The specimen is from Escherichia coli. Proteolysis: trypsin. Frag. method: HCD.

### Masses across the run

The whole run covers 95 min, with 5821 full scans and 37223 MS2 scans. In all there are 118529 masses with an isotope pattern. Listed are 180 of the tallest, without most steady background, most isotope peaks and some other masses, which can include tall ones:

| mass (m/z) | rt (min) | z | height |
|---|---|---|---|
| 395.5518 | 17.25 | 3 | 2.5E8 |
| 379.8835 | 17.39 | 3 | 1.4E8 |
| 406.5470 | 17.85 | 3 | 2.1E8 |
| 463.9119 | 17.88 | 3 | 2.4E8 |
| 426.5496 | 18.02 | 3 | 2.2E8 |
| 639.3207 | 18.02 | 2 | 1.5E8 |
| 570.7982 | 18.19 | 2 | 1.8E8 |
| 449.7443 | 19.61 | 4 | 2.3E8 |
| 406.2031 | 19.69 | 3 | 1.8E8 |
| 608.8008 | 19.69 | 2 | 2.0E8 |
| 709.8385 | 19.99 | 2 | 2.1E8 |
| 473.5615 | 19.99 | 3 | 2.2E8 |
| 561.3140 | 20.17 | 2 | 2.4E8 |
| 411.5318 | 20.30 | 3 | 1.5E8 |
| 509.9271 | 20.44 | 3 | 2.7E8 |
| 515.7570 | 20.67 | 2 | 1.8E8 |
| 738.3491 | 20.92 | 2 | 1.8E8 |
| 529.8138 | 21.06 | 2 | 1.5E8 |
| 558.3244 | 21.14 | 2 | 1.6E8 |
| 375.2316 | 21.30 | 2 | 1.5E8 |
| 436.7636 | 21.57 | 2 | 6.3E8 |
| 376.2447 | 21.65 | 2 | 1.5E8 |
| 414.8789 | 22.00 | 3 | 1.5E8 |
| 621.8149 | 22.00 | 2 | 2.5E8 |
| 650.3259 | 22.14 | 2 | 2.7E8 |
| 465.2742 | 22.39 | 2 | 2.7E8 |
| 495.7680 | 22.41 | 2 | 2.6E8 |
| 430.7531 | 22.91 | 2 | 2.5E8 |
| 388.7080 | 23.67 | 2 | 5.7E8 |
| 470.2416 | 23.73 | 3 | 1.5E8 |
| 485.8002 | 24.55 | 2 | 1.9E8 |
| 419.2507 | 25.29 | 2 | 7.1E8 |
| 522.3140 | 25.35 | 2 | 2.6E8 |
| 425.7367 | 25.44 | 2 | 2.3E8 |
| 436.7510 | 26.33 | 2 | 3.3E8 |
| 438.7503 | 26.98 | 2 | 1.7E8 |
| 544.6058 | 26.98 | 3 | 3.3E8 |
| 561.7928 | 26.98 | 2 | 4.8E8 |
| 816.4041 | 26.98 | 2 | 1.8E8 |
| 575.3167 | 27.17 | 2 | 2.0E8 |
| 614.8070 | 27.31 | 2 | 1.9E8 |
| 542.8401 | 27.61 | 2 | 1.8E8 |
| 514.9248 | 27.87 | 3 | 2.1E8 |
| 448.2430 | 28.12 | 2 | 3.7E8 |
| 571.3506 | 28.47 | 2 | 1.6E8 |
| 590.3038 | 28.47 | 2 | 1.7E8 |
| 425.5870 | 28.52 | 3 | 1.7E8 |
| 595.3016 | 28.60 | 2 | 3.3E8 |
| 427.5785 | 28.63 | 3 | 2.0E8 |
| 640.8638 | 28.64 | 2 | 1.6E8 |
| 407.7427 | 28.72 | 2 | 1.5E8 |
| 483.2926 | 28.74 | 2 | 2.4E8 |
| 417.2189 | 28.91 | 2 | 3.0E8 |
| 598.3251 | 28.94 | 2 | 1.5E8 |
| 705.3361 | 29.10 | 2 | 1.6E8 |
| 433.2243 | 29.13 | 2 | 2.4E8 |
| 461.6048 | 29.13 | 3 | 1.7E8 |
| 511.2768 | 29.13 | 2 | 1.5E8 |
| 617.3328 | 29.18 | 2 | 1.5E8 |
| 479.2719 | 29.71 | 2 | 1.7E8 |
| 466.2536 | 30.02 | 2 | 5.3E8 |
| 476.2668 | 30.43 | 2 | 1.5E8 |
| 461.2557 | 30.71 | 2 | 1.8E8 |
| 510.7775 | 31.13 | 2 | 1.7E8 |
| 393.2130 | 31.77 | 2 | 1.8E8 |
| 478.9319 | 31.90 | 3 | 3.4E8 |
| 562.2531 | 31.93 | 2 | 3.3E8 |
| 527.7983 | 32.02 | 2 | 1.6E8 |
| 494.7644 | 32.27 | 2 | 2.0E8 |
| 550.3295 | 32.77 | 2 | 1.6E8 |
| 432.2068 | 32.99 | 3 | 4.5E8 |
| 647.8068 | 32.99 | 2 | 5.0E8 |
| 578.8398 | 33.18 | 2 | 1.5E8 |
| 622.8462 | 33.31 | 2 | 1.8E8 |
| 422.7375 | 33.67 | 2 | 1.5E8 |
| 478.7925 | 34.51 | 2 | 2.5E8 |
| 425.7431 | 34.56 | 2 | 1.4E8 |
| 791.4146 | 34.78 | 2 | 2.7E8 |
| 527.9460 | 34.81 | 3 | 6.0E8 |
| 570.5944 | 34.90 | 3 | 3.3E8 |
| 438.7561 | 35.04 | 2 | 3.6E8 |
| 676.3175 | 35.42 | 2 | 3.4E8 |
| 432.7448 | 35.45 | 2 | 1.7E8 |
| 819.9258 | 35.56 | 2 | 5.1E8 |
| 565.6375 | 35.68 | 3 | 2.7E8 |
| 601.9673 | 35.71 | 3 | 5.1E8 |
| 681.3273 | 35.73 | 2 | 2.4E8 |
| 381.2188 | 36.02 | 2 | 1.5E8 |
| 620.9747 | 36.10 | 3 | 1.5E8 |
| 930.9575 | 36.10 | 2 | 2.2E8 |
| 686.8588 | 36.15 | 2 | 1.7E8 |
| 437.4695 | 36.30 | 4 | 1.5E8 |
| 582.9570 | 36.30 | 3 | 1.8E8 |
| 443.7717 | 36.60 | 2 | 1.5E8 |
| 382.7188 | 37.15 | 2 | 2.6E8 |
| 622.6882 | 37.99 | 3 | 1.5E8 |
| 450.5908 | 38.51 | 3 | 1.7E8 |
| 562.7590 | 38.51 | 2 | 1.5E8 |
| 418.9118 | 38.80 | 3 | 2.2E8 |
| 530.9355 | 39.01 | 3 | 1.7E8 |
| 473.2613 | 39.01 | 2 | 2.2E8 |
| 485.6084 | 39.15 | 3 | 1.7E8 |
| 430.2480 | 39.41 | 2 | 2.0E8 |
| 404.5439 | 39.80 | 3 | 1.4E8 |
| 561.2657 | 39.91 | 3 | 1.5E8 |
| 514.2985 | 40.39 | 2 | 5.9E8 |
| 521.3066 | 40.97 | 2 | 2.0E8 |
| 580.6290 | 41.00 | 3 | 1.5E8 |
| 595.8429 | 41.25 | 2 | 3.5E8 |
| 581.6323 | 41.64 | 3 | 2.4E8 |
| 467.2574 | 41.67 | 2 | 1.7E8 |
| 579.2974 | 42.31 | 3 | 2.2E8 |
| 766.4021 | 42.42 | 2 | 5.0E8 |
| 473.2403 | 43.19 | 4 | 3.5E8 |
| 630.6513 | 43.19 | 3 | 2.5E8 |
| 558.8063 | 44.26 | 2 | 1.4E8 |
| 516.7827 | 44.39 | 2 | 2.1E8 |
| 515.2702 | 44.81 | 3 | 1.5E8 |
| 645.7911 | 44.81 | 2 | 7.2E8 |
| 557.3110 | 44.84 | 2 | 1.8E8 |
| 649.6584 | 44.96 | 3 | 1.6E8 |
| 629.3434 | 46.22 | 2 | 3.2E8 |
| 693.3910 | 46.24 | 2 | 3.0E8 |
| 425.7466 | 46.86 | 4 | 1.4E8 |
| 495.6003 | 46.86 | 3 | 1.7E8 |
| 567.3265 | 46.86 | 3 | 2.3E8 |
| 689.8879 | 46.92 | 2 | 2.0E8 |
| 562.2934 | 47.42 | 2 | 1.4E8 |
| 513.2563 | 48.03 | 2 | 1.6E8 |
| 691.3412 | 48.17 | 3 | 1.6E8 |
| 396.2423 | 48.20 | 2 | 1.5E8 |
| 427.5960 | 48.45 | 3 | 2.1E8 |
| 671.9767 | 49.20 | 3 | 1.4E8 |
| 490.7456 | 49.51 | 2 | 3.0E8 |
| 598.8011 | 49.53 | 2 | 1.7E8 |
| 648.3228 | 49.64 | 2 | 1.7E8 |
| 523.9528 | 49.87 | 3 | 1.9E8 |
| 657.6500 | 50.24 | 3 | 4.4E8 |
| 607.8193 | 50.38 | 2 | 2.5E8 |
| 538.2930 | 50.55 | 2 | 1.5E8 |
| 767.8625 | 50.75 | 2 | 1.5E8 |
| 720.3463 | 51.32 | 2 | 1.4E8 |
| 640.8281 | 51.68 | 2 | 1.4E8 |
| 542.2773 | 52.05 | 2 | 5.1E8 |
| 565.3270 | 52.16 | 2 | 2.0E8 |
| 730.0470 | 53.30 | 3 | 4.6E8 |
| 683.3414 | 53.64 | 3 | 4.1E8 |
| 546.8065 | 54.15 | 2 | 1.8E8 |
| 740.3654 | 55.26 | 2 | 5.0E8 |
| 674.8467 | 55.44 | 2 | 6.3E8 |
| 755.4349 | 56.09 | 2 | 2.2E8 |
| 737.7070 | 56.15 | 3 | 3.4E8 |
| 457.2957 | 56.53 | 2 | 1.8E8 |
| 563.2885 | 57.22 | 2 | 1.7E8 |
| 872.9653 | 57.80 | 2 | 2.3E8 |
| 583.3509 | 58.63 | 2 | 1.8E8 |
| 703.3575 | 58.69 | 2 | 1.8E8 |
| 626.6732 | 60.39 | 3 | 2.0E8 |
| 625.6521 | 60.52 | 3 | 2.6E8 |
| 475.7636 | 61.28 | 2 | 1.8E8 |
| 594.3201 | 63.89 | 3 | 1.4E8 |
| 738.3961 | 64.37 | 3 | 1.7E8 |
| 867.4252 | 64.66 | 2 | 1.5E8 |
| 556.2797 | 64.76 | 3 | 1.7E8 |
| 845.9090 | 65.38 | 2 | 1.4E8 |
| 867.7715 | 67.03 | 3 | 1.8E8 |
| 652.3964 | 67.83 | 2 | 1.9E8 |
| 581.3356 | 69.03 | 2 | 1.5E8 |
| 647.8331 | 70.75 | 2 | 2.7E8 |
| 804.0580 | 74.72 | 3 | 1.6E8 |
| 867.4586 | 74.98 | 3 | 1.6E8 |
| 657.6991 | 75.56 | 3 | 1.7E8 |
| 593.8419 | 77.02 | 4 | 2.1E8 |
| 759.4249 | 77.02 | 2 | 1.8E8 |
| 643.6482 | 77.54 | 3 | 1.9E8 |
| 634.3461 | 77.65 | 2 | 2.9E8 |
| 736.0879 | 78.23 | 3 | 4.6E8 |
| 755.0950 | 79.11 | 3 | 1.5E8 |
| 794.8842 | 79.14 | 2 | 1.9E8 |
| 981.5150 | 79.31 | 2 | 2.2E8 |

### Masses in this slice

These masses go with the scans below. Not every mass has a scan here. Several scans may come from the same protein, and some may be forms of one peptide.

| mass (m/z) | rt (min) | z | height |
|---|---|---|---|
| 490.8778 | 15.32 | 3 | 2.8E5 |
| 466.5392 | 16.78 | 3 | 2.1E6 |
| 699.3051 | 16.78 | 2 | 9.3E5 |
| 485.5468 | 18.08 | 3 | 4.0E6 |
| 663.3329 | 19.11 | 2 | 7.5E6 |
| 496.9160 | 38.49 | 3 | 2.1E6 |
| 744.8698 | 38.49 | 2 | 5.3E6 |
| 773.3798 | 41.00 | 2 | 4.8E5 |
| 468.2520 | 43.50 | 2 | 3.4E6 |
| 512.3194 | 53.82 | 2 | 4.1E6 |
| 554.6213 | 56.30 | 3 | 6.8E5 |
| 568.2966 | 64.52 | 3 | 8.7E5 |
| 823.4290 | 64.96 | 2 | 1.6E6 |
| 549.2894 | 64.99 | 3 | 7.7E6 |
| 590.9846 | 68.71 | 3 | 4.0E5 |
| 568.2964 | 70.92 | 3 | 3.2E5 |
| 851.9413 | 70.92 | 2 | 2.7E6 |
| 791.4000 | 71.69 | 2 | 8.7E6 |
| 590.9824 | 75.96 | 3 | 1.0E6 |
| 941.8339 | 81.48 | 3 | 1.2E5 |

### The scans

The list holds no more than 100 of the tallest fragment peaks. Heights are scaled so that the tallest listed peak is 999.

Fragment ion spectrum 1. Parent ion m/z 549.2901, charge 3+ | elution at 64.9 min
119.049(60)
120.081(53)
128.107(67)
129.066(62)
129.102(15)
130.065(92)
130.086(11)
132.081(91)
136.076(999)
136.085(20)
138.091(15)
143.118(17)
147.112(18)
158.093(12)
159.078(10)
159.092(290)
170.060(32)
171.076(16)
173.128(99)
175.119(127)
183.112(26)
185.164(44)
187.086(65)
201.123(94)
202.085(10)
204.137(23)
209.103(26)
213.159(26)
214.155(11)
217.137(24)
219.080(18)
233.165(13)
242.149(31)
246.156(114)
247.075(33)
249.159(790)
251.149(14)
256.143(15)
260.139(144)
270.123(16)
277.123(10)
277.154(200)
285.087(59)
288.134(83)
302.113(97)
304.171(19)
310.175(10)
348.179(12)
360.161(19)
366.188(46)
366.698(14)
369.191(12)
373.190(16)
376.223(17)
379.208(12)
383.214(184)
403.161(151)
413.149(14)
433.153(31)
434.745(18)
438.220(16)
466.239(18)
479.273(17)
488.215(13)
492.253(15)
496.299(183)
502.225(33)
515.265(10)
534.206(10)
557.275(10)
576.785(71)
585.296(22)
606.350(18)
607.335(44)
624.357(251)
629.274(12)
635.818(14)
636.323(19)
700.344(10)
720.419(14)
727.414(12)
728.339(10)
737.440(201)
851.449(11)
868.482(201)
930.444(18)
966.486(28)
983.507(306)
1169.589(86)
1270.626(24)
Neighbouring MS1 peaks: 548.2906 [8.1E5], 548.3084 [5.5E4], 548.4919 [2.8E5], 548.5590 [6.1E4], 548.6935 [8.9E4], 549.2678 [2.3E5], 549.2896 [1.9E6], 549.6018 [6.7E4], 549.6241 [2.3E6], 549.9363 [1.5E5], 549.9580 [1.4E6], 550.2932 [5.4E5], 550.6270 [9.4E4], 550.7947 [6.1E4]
Identified fragments:
175.119  y1
246.156  y2
383.214  y3
496.299  y4
624.357  y5
737.440  y6
868.482  y7
434.745  y7^2
983.507  y8
492.253  y8^2
1169.589  y9
585.296  y9^2
1270.626  y10
635.818  y10^2
277.154  b2
376.223  b3
158.093  y1-17
366.188  y3-17
479.273  y4-17
607.335  y5-17
304.171  y5-17^2
720.419  y6-17
851.449  y7-17
966.486  y8-17
576.785  y9-17^2
249.159  a2
173.128  internal-VT-28
183.112  internal-VT-18
185.164  internal-IV-28
201.123  internal-VT
209.103  internal-HA
213.159  internal-IV
214.155  internal-LQ-28
219.080  internal-DM-28
242.149  internal-LQ
247.075  internal-DM
251.149  internal-IH
260.139  internal-TW-28
270.123  internal-TW-18
288.134  internal-TW
302.113  internal-WD
360.161  internal-DML
373.190  internal-MLQ
379.208  internal-QIH
403.161  internal-TWD
433.153  internal-WDM
488.215  internal-DMLQ
502.225  internal-VTWD
136.076  imm(Y)
159.092  imm(W)
636.323  y10^2 isotope
Interpretation: YIVTWDMLQIHAR
Est. probability: 99%
Protein: Xanthine-guanine phosphoribosyltransferase (gpt, P0A9M6)

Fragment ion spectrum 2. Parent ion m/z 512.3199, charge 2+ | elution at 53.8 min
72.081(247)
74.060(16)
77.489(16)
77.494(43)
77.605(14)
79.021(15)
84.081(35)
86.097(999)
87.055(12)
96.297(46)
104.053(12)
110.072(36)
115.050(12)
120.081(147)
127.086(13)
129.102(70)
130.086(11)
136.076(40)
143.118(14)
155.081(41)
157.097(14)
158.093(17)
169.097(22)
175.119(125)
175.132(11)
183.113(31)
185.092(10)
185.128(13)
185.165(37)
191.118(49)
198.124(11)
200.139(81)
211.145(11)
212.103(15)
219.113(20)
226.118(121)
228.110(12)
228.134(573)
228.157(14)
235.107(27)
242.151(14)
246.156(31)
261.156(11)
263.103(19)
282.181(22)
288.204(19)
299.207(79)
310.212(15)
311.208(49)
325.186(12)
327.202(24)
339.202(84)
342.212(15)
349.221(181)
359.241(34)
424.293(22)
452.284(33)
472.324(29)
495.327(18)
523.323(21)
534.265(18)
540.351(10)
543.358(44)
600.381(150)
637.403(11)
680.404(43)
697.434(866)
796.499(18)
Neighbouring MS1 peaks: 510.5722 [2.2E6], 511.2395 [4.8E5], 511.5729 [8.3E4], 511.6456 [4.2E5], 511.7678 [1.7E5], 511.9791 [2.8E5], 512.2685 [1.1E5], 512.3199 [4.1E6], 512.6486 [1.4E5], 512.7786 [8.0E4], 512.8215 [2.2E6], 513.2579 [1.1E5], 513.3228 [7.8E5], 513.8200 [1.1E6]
Identified fragments:
175.119  y1
246.156  y2
359.241  y3
472.324  y4
543.358  y5
600.381  y6
697.434  y7
349.221  y7^2
796.499  y8
115.050  b2
228.134  b3
327.202  b4
158.093  y1-17
342.212  y3-17
680.404  y7-17
87.055  a2
200.139  a3
299.207  a4
127.086  internal-PG-28
155.081  internal-PG
185.128  internal-AL
226.118  internal-PGA
242.151  internal-GAL
310.212  internal-LVP
325.186  internal-VPGA
339.202  internal-PGAL
452.284  internal-PGALL
523.323  internal-PGALLA
72.081  imm(V)
86.097  imm(L/I)
Interpretation: GGLVPGALLAR
Est. probability: 99%
Protein: Xanthine-guanine phosphoribosyltransferase (gpt, P0A9M6)

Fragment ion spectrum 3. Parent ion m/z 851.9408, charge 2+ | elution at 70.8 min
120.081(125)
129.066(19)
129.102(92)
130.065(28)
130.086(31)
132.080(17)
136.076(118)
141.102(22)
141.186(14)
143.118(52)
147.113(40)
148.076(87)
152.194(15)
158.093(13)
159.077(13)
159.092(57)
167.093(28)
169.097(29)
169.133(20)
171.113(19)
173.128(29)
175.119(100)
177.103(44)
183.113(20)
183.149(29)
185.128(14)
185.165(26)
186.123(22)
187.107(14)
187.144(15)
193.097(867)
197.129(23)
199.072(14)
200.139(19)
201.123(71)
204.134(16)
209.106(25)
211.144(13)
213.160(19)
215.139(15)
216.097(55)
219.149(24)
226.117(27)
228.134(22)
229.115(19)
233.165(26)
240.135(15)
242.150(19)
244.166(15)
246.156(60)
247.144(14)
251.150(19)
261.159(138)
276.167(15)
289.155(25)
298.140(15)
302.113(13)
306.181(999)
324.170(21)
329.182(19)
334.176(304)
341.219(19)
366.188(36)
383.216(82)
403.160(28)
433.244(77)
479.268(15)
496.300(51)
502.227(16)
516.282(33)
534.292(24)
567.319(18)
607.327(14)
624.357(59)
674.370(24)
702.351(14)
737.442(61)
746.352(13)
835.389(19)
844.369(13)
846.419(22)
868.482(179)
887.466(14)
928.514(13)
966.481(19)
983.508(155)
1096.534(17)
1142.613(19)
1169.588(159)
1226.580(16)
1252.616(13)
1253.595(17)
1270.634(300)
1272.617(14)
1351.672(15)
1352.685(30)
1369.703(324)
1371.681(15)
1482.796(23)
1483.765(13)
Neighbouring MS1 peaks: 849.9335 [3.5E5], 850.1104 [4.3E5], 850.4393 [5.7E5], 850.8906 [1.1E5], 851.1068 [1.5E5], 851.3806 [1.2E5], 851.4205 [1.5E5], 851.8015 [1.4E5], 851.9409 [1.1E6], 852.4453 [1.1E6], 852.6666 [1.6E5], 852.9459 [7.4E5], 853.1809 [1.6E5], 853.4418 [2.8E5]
Against scan 1, this peptide measures about 57.02 Da heavier. The peaks in common include that scan's y3, y4, y5, y6, y7, y8, y9 and y10. Shifted by that mass: that scan's b2 to 334.176, b3 to 433.244.
Identified fragments:
175.119  y1
246.156  y2
383.216  y3
496.300  y4
624.357  y5
737.442  y6
868.482  y7
983.508  y8
1169.588  y9
1270.634  y10
1369.703  y11
1482.796  y12
334.176  b2
433.244  b3
534.292  b4
158.093  y1-17
366.188  y3-17
479.268  y4-17
607.327  y5-17
966.481  y8-17
1252.616  y10-18
1352.685  y11-17
516.282  b4-18
193.097  a1
306.181  a2
173.128  internal-VT-28
183.113  internal-VT-18
185.165  internal-IV-28
201.123  internal-VT
213.160  internal-IV
242.150  internal-LQ
251.150  internal-IH
302.113  internal-WD
403.160  internal-TWD
502.227  internal-VTWD
136.076  imm(Y)
159.092  imm(W)
Interpretation: [Carbamidomethyl]-YIVTWDMLQIHAR
Est. probability: 85%
Not ruled out: something unlisted (15%)
Protein: Xanthine-guanine phosphoribosyltransferase (gpt, P0A9M6)

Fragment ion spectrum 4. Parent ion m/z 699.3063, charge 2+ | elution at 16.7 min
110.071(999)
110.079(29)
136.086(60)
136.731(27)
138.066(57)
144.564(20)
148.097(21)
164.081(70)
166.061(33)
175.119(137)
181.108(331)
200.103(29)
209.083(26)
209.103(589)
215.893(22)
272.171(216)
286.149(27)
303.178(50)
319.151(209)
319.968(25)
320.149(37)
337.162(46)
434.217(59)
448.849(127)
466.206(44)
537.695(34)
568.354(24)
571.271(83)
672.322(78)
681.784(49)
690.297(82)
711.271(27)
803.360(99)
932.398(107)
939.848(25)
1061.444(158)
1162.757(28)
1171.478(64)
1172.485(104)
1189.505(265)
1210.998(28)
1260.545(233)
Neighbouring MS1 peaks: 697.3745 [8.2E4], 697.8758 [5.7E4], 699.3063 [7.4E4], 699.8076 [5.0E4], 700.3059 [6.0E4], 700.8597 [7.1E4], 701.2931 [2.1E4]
Identified fragments:
175.119  y1
303.178  y2
434.217  y3
571.271  y4
672.322  y5
803.360  y6
932.398  y7
1061.444  y8
1189.505  y9
1260.545  y10
209.103  b2
337.162  b3
466.206  b4
286.149  y2-17
1171.478  y9-18
1172.485  y9-17
319.151  b3-18
181.108  a2
690.297  parent-18^2
200.103  internal-AQ
110.071  imm(H)
Interpretation: HAQEEMTHMQR
Est. probability: 99%
Protein: Bacterial non-heme ferritin (ftnA, P0A9A0)

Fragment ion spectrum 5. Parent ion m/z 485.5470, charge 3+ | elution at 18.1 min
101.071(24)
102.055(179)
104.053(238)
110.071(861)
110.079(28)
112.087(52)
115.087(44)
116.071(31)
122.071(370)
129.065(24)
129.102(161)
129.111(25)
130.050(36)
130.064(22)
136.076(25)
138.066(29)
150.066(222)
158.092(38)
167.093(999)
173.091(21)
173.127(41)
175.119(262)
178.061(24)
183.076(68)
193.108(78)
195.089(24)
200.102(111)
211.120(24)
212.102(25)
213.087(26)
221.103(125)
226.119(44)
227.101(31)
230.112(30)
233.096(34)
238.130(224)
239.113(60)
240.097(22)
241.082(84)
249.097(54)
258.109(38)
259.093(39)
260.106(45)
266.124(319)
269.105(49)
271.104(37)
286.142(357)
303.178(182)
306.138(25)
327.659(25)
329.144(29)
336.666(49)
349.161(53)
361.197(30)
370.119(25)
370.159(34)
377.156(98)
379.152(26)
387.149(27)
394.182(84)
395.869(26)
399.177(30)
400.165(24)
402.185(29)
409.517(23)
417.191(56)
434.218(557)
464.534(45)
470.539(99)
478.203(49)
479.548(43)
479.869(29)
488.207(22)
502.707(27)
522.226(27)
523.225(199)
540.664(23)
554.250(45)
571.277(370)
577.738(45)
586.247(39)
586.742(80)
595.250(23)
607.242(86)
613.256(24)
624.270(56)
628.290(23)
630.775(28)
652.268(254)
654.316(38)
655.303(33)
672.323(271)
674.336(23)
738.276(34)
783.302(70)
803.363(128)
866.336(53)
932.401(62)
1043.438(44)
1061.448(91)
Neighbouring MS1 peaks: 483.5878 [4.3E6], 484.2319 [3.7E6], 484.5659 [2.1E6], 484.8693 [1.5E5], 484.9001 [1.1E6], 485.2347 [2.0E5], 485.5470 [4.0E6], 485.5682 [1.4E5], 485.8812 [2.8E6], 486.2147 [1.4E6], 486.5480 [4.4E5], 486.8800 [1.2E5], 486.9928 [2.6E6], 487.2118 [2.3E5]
Identified fragments:
175.119  y1
303.178  y2
434.218  y3
571.277  y4
286.142  y4^2
672.323  y5
336.666  y5^2
803.363  y6
402.185  y6^2
932.401  y7
1061.448  y8
630.775  y10^2
195.089  b1
266.124  b2
394.182  b3
523.225  b4
652.268  b5
783.302  b6
158.092  y1-17
417.191  y3-17
554.250  y4-17
654.316  y5-18
655.303  y5-17
327.659  y5-18^2
1043.438  y8-18
522.226  y8-18^2
586.247  y9-18^2
586.742  y9-17^2
377.156  b3-17
167.093  a1
238.130  a2
624.270  a5
479.869  parent-17^3
200.102  internal-AQ
211.120  internal-TH-28
221.103  internal-TH-18
230.112  internal-QE-28
233.096  internal-MT
239.113  internal-TH
240.097  internal-QE-18
241.082  internal-EE-18
258.109  internal-QE
259.093  internal-EE
260.106  internal-MQ
269.105  internal-HM
329.144  internal-AQE
387.149  internal-QEE
101.071  imm(Q)
102.055  imm(E)
104.053  imm(M)
110.071  imm(H)
112.087  imm(R-17)
Interpretation: [Carbamidomethyl]-HAQEEMTHMQR
Est. probability: 50%
Not ruled out: H[Carbamidomethyl]AQEEMTHMQR (40%)
Protein: Bacterial non-heme ferritin (ftnA, P0A9A0)

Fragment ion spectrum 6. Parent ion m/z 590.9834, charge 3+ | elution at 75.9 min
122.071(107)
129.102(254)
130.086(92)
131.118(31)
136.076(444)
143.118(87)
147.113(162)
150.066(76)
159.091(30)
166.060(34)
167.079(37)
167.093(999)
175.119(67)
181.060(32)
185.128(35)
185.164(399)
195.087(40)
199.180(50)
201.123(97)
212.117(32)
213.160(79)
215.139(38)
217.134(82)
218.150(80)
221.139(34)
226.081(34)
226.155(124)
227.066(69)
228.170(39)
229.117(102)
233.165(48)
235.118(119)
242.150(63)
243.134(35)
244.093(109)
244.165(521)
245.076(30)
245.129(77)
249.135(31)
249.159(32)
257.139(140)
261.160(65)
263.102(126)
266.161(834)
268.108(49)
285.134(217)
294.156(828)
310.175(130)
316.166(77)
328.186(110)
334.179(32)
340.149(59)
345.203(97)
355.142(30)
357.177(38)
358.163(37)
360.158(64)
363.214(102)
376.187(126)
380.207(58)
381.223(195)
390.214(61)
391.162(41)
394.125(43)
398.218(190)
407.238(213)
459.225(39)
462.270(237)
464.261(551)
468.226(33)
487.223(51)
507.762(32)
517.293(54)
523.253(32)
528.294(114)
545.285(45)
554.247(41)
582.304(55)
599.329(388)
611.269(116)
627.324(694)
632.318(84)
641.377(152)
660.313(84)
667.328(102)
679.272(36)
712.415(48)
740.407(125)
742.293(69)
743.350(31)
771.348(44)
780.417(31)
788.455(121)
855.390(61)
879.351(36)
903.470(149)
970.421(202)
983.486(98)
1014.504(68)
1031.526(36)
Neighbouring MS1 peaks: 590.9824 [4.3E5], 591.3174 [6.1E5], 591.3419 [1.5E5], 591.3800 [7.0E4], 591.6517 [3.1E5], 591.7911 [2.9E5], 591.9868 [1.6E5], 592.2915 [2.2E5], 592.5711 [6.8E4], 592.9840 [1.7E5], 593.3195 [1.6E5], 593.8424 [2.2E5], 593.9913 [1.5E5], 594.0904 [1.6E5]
Identified fragments:
147.113  y1
244.165  y2
381.223  y3
528.294  y4
641.377  y5
903.470  y7
1031.526  y8
195.087  b1
294.156  b2
407.238  b3
464.261  b4
627.324  b5
740.407  b6
983.486  b8
129.102  y1-18
130.086  y1-17
226.155  y2-18
363.214  y3-18
1014.504  y8-17
780.417  y13-17^2
167.093  a1
266.161  a2
599.329  a5
712.415  a6
185.164  internal-VL-28
213.160  internal-VL
233.165  internal-FL-28
235.118  internal-HP
242.150  internal-LQ
244.093  internal-QD
257.139  internal-FH-28
261.160  internal-FL
263.102  internal-DF
285.134  internal-FH
357.177  internal-LQD
376.187  internal-DFL
391.162  internal-QDF
398.218  internal-LFH
523.253  internal-DFLF
545.285  internal-FLFH
136.076  imm(Y)
Interpretation: [Carbamidomethyl]-HVLGYLQDFLFHPK
Est. probability: 80%
Not ruled out: H[Carbamidomethyl]VLGYLQDFLFHPK (10%)
Protein: ATP-binding protein Uup (uup, P43672)

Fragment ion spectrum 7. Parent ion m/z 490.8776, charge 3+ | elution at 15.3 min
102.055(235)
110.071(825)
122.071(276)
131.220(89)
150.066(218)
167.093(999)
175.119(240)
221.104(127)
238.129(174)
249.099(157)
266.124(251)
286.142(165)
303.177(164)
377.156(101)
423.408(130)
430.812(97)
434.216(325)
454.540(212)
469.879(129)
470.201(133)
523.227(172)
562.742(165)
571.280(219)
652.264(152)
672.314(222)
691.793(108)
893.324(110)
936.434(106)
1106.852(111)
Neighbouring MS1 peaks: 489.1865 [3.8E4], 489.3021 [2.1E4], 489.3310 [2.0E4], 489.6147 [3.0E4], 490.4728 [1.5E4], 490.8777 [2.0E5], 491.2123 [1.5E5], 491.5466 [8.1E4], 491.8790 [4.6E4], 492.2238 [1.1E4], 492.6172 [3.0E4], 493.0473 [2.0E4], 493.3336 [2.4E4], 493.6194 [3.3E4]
Compared with scan 4, the neutral mass is about 73.01 Da heavier. Recurring here: scan 4's y1, y2, y3, y4 and y5.
Identified fragments:
175.119  y1
303.177  y2
434.216  y3
571.280  y4
286.142  y4^2
672.314  y5
266.124  b2
523.227  b4
652.264  b5
377.156  b3-17
167.093  a1
238.129  a2
102.055  imm(E)
110.071  imm(H)
Interpretation: [Carbamidomethyl]-HAQEEM[Oxidation]THMQR
Est. probability: 60%
Not ruled out: H[Carbamidomethyl]AQEEM[Oxidation]THMQR (10%); something unlisted (30%)
Protein: Bacterial non-heme ferritin (ftnA, P0A9A0), if the peptide is right

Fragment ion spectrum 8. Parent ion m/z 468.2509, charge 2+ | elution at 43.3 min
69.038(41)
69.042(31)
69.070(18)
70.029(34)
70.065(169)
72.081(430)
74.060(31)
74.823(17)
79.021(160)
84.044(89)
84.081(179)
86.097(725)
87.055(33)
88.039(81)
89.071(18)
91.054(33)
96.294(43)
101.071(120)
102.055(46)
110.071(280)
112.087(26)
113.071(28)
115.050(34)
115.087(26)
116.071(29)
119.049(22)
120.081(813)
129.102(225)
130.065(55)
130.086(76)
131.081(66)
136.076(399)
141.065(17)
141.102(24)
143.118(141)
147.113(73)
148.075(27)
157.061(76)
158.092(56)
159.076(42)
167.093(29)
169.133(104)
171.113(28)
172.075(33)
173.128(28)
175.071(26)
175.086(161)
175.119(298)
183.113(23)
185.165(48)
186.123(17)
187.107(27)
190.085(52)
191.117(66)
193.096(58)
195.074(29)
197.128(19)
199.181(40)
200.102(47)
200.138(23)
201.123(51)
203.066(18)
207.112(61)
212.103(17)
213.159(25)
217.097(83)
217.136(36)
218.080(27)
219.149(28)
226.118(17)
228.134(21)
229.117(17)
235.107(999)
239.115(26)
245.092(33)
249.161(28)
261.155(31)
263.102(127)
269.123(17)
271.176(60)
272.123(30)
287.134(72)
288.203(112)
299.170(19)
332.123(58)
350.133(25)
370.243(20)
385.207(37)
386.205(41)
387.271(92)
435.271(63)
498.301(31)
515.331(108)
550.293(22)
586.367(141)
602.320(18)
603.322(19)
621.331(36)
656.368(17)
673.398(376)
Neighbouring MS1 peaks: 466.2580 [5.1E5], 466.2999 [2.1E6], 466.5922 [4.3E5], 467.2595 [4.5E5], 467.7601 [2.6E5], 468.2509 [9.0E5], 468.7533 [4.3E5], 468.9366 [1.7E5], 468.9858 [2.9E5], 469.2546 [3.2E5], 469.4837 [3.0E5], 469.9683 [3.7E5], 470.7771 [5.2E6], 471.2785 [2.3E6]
Identified fragments:
175.119  y1
288.203  y2
387.271  y3
515.331  y4
586.367  y5
673.398  y6
263.102  b2
350.133  b3
158.092  y1-17
271.176  y2-17
370.243  y3-17
498.301  y4-17
656.368  y6-17
245.092  b2-18
332.123  b3-18
88.039  a1
235.107  a2
131.081  internal-SA-28
141.065  internal-SA-18
159.076  internal-SA
185.165  internal-VL-28
200.102  internal-AQ
200.138  internal-QV-28
213.159  internal-VL
228.134  internal-QV
269.123  internal-SAQ-18
287.134  internal-SAQ
299.170  internal-AQV
386.205  internal-SAQV
72.081  imm(V)
84.044  imm(Q-17)
86.097  imm(L/I)
101.071  imm(Q)
112.087  imm(R-17)
120.081  imm(F)
Interpretation: DFSAQVLR
Est. probability: 99%
Protein: ATP-binding protein Uup (uup, P43672)

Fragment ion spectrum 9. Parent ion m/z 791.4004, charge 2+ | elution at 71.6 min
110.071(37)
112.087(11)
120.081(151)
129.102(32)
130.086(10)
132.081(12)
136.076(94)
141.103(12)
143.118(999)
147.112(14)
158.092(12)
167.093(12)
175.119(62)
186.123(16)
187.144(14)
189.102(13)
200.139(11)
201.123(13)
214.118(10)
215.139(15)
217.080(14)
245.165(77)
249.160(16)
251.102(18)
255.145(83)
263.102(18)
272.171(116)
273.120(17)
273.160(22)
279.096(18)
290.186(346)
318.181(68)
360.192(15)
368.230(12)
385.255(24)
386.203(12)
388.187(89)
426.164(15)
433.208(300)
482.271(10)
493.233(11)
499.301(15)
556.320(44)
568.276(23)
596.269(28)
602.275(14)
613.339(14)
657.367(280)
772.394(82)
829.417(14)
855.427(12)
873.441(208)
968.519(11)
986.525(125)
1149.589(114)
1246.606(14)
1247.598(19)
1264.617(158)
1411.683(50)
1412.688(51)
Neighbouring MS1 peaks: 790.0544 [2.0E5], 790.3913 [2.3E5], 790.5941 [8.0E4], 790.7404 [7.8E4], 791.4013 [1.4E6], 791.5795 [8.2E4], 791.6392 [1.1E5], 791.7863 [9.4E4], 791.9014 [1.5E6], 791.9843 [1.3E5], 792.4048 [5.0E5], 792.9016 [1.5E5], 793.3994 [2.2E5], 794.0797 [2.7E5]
Identified fragments:
175.119  y1
272.171  y2
385.255  y3
499.301  y4
556.320  y5
657.367  y6
772.394  y7
873.441  y8
986.525  y9
1149.589  y10
1264.617  y11
1411.683  y12
318.181  b2
433.208  b3
596.269  b4
158.092  y1-17
255.145  y2-17
368.230  y3-17
482.271  y4-17
855.427  y8-18
968.519  y9-18
1246.606  y11-18
1247.598  y11-17
143.118  a1
290.186  a2
568.276  a4
187.144  internal-LT-28
215.139  internal-LT
217.080  internal-TD
251.102  internal-DY-28
263.102  internal-FD
273.120  internal-TGN
279.096  internal-DY
386.203  internal-TGNL
426.164  internal-FDY
112.087  imm(R-17)
120.081  imm(F)
136.076  imm(Y)
1412.688  y12 isotope
Interpretation: [Carbamidomethyl]-LFDYLTDTGNLPR
Est. probability: 85%
Not ruled out: something unlisted (15%)
Protein: Bacterial non-heme ferritin (ftnA, P0A9A0)

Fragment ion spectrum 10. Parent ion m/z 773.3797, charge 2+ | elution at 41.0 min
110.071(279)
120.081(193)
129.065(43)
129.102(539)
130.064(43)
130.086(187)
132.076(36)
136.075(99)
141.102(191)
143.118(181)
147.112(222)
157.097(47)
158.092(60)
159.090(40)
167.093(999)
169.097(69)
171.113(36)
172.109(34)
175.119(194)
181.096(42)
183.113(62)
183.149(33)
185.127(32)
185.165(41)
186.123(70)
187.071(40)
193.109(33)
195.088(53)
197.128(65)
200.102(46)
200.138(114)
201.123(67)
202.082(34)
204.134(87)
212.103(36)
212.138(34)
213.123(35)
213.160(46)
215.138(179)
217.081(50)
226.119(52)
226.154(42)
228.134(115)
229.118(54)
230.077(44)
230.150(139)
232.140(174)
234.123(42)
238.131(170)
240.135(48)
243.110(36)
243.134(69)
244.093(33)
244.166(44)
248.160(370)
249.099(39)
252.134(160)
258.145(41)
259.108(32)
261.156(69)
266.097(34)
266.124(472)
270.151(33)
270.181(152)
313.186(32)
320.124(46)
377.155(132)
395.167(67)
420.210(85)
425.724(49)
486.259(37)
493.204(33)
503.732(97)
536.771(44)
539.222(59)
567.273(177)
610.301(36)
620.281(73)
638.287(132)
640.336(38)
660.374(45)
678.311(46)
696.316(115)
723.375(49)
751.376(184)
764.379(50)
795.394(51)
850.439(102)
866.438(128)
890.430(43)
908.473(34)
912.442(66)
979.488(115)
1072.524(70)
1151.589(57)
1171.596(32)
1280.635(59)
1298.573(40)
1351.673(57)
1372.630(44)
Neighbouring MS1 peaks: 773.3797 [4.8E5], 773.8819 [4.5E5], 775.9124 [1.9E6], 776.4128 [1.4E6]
Identified fragments:
147.112  y1
248.160  y2
420.210  y4
567.273  y5
696.316  y6
795.394  y7
908.473  y8
1151.589  y11
1280.635  y12
1351.673  y13
195.088  b1
266.124  b2
395.167  b3
539.222  b5
638.287  b6
751.376  b7
850.439  b8
425.724  b8^2
979.488  b9
129.102  y1-18
130.086  y1-17
230.150  y2-18
678.311  y6-18
377.155  b3-18
620.281  b6-18
167.093  a1
238.131  a2
723.375  a7
764.379  parent-18^2
185.165  internal-VL-28
187.071  internal-EG
201.123  internal-VE-28
213.160  internal-VL
217.081  internal-DT
229.118  internal-VE
320.124  internal-FGD
110.071  imm(H)
120.081  imm(F)
Interpretation: [Carbamidomethyl]-HAEGSVLVEFGDTK
Est. probability: 55%
Not ruled out: H[Carbamidomethyl]AEGSVLVEFGDTK (35%)
Protein: Ribonuclease PH (rph, P66680)

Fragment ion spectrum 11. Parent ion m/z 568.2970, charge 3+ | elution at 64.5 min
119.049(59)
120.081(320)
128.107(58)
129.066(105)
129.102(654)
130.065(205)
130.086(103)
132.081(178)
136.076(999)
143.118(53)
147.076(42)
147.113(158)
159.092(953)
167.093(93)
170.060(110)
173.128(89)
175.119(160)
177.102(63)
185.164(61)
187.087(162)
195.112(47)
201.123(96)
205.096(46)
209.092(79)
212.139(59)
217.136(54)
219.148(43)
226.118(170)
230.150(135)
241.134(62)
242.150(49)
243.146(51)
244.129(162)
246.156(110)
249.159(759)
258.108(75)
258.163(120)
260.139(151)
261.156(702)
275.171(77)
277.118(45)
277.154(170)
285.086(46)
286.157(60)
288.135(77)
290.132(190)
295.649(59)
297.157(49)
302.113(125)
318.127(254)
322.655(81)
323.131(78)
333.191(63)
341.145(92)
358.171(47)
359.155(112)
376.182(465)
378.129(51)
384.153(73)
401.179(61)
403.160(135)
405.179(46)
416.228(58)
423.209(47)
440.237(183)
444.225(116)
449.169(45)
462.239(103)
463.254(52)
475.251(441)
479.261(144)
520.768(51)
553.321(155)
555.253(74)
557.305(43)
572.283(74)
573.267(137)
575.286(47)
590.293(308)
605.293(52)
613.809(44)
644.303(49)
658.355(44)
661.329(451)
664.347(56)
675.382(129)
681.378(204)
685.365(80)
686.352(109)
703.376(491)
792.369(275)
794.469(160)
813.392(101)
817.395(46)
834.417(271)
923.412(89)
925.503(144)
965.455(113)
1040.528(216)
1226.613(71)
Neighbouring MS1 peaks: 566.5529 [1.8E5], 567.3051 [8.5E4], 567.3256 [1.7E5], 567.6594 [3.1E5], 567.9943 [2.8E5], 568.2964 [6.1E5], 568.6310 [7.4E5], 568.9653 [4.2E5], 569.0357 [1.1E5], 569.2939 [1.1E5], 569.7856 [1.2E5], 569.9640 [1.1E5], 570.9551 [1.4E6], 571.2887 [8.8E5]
Relative to scan 1, this peptide measures about 57.02 Da heavier. The peaks in common include that scan's b2, y1 and y2. Shifted by that mass: scan 1's y3 to 440.237, y4 to 553.321, y5 to 681.378, y6 to 794.469, y7 to 925.503.
Identified fragments:
175.119  y1
246.156  y2
440.237  y3
553.321  y4
681.378  y5
794.469  y6
925.503  y7
463.254  y7^2
1040.528  y8
520.768  y8^2
1226.613  y9
613.809  y9^2
277.154  b2
423.209  y3-17
664.347  y5-17
605.293  y9-17^2
249.159  a2
403.160  internal-TWD
136.076  imm(Y)
159.092  imm(W)
Interpretation: YIVTWDMLQIH[Carbamidomethyl]AR
Est. probability: 90%
Protein: Xanthine-guanine phosphoribosyltransferase (gpt, P0A9M6)

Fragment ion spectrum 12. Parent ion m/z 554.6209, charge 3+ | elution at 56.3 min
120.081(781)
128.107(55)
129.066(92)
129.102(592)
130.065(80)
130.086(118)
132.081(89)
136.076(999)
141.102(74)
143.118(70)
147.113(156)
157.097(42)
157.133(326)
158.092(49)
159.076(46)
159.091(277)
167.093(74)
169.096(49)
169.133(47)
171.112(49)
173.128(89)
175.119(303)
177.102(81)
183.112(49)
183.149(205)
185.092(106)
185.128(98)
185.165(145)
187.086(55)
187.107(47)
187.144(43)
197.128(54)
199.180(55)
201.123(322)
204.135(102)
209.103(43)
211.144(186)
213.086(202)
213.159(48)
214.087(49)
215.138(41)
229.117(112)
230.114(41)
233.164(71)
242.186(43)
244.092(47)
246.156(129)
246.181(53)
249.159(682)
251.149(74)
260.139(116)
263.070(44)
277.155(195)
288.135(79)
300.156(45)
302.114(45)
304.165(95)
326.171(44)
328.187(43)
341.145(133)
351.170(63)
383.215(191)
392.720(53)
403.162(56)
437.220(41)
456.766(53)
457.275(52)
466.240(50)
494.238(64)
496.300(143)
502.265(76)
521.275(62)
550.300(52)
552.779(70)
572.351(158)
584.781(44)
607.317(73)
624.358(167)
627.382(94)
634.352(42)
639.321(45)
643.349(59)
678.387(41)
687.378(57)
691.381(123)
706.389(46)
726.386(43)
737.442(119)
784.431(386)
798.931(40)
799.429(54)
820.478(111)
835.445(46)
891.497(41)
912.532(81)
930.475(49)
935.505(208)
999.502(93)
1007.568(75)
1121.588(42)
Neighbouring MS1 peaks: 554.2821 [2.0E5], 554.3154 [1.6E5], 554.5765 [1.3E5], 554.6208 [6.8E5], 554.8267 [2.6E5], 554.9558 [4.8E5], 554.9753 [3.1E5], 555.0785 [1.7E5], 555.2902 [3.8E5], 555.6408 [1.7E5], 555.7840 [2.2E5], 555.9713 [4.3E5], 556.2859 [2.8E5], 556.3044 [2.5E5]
Compared with scan 1, the neutral mass is about 15.99 Da heavier. Shared peaks include scan 1's b2, y1, y2, y3, y4, y5 and y6. Shifted by that mass: scan 1's y8 to 999.502.
Identified fragments:
175.119  y1
246.156  y2
383.215  y3
496.300  y4
624.358  y5
737.442  y6
999.502  y8
277.155  b2
158.092  y1-17
304.165  y5-17^2
820.478  y7-64
935.505  y8-64
1121.588  y9-64
584.781  y9-17^2
249.159  a2
403.162  internal-TWD
136.076  imm(Y)
159.091  imm(W)
Interpretation: YIVTWDM[Oxidation]LQIHAR
Est. probability: 99%
Protein: Xanthine-guanine phosphoribosyltransferase (gpt, P0A9M6)

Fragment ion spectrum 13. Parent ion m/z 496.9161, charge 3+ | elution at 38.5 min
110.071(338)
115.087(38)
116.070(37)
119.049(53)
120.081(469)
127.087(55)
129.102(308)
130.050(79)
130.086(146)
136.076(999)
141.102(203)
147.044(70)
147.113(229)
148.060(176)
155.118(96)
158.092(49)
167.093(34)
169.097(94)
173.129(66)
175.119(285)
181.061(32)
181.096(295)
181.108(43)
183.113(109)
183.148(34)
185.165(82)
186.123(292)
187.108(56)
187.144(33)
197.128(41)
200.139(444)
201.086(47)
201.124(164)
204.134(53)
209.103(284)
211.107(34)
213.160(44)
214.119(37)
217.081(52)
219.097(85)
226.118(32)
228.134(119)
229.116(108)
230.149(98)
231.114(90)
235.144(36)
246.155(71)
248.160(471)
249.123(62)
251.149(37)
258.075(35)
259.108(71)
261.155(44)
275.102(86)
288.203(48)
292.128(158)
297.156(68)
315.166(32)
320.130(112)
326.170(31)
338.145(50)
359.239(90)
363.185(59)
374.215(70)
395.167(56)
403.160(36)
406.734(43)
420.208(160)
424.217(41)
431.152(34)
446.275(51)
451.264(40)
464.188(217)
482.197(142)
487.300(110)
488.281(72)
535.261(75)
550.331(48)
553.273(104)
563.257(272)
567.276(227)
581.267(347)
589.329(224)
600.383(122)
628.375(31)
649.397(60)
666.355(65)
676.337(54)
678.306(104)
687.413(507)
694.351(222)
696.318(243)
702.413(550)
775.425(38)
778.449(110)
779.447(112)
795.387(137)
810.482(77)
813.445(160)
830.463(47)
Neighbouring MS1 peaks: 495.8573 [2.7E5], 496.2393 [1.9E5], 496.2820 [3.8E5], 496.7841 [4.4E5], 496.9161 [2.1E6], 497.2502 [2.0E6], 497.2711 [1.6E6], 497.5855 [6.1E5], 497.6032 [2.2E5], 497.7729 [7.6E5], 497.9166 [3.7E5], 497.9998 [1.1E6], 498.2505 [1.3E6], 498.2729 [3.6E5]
Identified fragments:
147.113  y1
248.160  y2
363.185  y3
420.208  y4
567.276  y5
696.318  y6
795.387  y7
676.337  y13^2
209.103  b2
338.145  b3
395.167  b4
482.197  b5
581.267  b6
694.351  b7
129.102  y1-18
130.086  y1-17
230.149  y2-18
116.070  y2-17^2
678.306  y6-18
464.188  b5-18
563.257  b6-18
181.108  a2
553.273  a6
666.355  a7
110.071  imm(H)
120.081  imm(F)
Interpretation: HAEGSVLVEFGDTK
Est. probability: 99%
Protein: Ribonuclease PH (rph, P66680)
Probably co-isolated: YQLTELAR/2 at m/z 497.27, with y1 175.119, y2 246.155, b2 292.128, y3 359.239, y4 488.281, y5 589.329, y6 702.413

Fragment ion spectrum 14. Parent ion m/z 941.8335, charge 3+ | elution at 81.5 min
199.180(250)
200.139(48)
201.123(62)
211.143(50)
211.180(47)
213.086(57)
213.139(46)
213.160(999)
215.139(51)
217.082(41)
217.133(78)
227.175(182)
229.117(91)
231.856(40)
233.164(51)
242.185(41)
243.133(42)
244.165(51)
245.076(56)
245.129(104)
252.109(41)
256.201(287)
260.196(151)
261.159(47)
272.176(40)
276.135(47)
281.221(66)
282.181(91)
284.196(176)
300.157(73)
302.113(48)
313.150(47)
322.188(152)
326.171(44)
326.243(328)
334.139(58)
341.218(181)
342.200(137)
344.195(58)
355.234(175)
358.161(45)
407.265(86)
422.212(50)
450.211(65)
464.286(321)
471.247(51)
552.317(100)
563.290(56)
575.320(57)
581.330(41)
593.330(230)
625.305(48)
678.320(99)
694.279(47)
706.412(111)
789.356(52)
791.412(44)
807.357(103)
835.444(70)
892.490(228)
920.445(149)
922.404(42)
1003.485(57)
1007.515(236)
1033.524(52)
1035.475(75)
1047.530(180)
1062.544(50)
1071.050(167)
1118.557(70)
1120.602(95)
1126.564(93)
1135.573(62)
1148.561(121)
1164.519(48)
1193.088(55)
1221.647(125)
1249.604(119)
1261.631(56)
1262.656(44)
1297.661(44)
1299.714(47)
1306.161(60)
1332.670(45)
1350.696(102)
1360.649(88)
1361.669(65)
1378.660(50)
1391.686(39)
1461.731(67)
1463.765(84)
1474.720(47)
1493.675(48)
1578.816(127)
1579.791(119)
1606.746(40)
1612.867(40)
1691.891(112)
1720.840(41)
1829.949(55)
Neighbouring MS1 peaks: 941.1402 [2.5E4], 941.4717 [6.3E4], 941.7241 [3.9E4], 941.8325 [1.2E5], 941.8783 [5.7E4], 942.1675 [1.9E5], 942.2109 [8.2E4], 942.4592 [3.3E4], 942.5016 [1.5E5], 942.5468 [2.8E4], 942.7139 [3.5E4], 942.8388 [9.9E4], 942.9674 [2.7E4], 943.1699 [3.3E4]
Identified fragments:
260.196  y2
407.265  y3
464.286  y4
593.330  y5
706.412  y6
892.490  y7
1007.515  y8
1120.602  y9
1221.647  y10
1350.696  y11
1463.765  y12
1578.816  y13
1691.891  y14
1071.050  y18^2
1135.573  y19^2
1193.088  y20^2
1306.161  y22^2
213.160  b2
326.243  b3
242.185  y2-18
575.320  y5-18
1332.670  y11-18
1062.544  y18-17^2
1126.564  y19-18^2
1297.661  y22-17^2
199.180  internal-LL-28
201.123  internal-LD-28
215.139  internal-TI
217.082  internal-DE-28
227.175  internal-LL
229.117  internal-LD
233.164  internal-FL-28
243.133  internal-IE
245.076  internal-DE
252.109  internal-NH
261.159  internal-FL
300.157  internal-LEG
302.113  internal-DW
313.150  internal-PTN
334.139  internal-EGF
342.200  internal-LLD
358.161  internal-LDE
450.211  internal-PTNH
471.247  internal-LLDE
563.290  internal-PTNHL
678.320  internal-PTNHLD
Interpretation: VLLLDEPTNHLDIETIDWLEGFLK
Est. probability: 99%
Protein: ATP-binding protein Uup (uup, P43672)

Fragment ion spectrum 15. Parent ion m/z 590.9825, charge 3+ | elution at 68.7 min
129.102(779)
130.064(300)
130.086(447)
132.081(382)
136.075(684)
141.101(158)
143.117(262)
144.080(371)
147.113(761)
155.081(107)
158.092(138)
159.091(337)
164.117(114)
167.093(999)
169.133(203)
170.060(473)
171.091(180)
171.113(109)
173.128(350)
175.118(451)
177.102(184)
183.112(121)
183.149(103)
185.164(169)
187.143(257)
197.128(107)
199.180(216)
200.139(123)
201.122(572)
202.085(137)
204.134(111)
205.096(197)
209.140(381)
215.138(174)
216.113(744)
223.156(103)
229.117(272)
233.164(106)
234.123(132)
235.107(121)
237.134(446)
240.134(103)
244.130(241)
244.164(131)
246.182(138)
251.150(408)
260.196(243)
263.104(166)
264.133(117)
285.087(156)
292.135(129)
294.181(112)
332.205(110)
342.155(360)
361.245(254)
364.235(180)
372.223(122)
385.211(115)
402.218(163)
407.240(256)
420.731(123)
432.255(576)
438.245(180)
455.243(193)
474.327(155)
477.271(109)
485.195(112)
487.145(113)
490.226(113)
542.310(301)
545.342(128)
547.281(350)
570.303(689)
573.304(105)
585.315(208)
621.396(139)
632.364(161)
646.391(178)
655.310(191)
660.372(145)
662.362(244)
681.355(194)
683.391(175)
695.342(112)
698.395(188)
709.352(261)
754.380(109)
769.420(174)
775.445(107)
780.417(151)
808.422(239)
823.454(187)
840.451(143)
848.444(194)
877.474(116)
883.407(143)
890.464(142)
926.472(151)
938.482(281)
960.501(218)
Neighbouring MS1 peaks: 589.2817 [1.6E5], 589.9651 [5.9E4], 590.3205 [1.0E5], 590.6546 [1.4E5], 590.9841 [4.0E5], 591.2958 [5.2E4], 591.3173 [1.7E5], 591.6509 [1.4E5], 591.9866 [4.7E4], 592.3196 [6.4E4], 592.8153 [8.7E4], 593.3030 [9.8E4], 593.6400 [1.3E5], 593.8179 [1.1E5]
Identified fragments:
147.113  y1
244.164  y2
438.245  y3
585.315  y4
698.395  y5
960.501  y7
237.134  b2
407.240  b4
570.303  b5
683.391  b6
926.472  b8
129.102  y1-18
130.086  y1-17
332.205  b3-18
209.140  a2
542.310  a5
455.243  internal-LFH[Carbamidomethyl]
136.075  imm(Y)
Interpretation: HVLGYLQDFLFH[Carbamidomethyl]PK
Est. probability: 90%
Protein: ATP-binding protein Uup (uup, P43672)

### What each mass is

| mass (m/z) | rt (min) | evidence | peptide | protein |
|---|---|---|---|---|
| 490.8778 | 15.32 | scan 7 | [Carbamidomethyl]-HAQEEM[Oxidation]THMQR (uncertain) | ftnA, if the peptide is right |
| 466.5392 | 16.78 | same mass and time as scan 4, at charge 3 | HAQEEMTHMQR | ftnA |
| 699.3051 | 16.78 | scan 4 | HAQEEMTHMQR | ftnA |
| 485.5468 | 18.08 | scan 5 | [Carbamidomethyl]-HAQEEMTHMQR (site uncertain) | ftnA |
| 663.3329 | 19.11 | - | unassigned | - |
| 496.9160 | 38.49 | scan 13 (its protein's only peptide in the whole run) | HAEGSVLVEFGDTK | rph (rests on one peptide) |
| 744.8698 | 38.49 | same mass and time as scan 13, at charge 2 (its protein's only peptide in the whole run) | HAEGSVLVEFGDTK | rph (rests on one peptide) |
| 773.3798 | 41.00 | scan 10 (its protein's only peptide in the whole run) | [Carbamidomethyl]-HAEGSVLVEFGDTK (site uncertain) | rph (rests on one peptide) |
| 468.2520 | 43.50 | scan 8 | DFSAQVLR | uup |
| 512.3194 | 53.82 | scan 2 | GGLVPGALLAR | gpt |
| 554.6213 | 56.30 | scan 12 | YIVTWDM[Oxidation]LQIHAR | gpt |
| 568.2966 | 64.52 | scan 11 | YIVTWDMLQIH[Carbamidomethyl]AR | gpt |
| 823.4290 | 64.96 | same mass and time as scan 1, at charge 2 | YIVTWDMLQIHAR | gpt |
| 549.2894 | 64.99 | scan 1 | YIVTWDMLQIHAR | gpt |
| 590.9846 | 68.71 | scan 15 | HVLGYLQDFLFH[Carbamidomethyl]PK | uup |
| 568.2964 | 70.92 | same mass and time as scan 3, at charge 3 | [Carbamidomethyl]-YIVTWDMLQIHAR | gpt |
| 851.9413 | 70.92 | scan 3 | [Carbamidomethyl]-YIVTWDMLQIHAR | gpt |
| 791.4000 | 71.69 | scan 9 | [Carbamidomethyl]-LFDYLTDTGNLPR | ftnA |
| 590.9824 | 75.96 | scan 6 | [Carbamidomethyl]-HVLGYLQDFLFHPK (site uncertain) | uup |
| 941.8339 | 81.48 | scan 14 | VLLLDEPTNHLDIETIDWLEGFLK | uup |

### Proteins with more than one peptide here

- Scans 1, 2, 3, 11 and 12: 2 peptides of Xanthine-guanine phosphoribosyltransferase (gpt, P0A9M6). These scans cover residues 5-17 and 38-48 of its 152 residues.
- Scans 4, 5 and 9: 2 peptides of Bacterial non-heme ferritin (ftnA, P0A9A0). These scans cover residues 46-69 of its 165 residues. Scan 7 may belong here too.
- Scans 6, 8, 14 and 15: 3 peptides of ATP-binding protein Uup (uup, P43672). These scans cover residues 177-200, 337-344 and 419-432 of its 635 residues.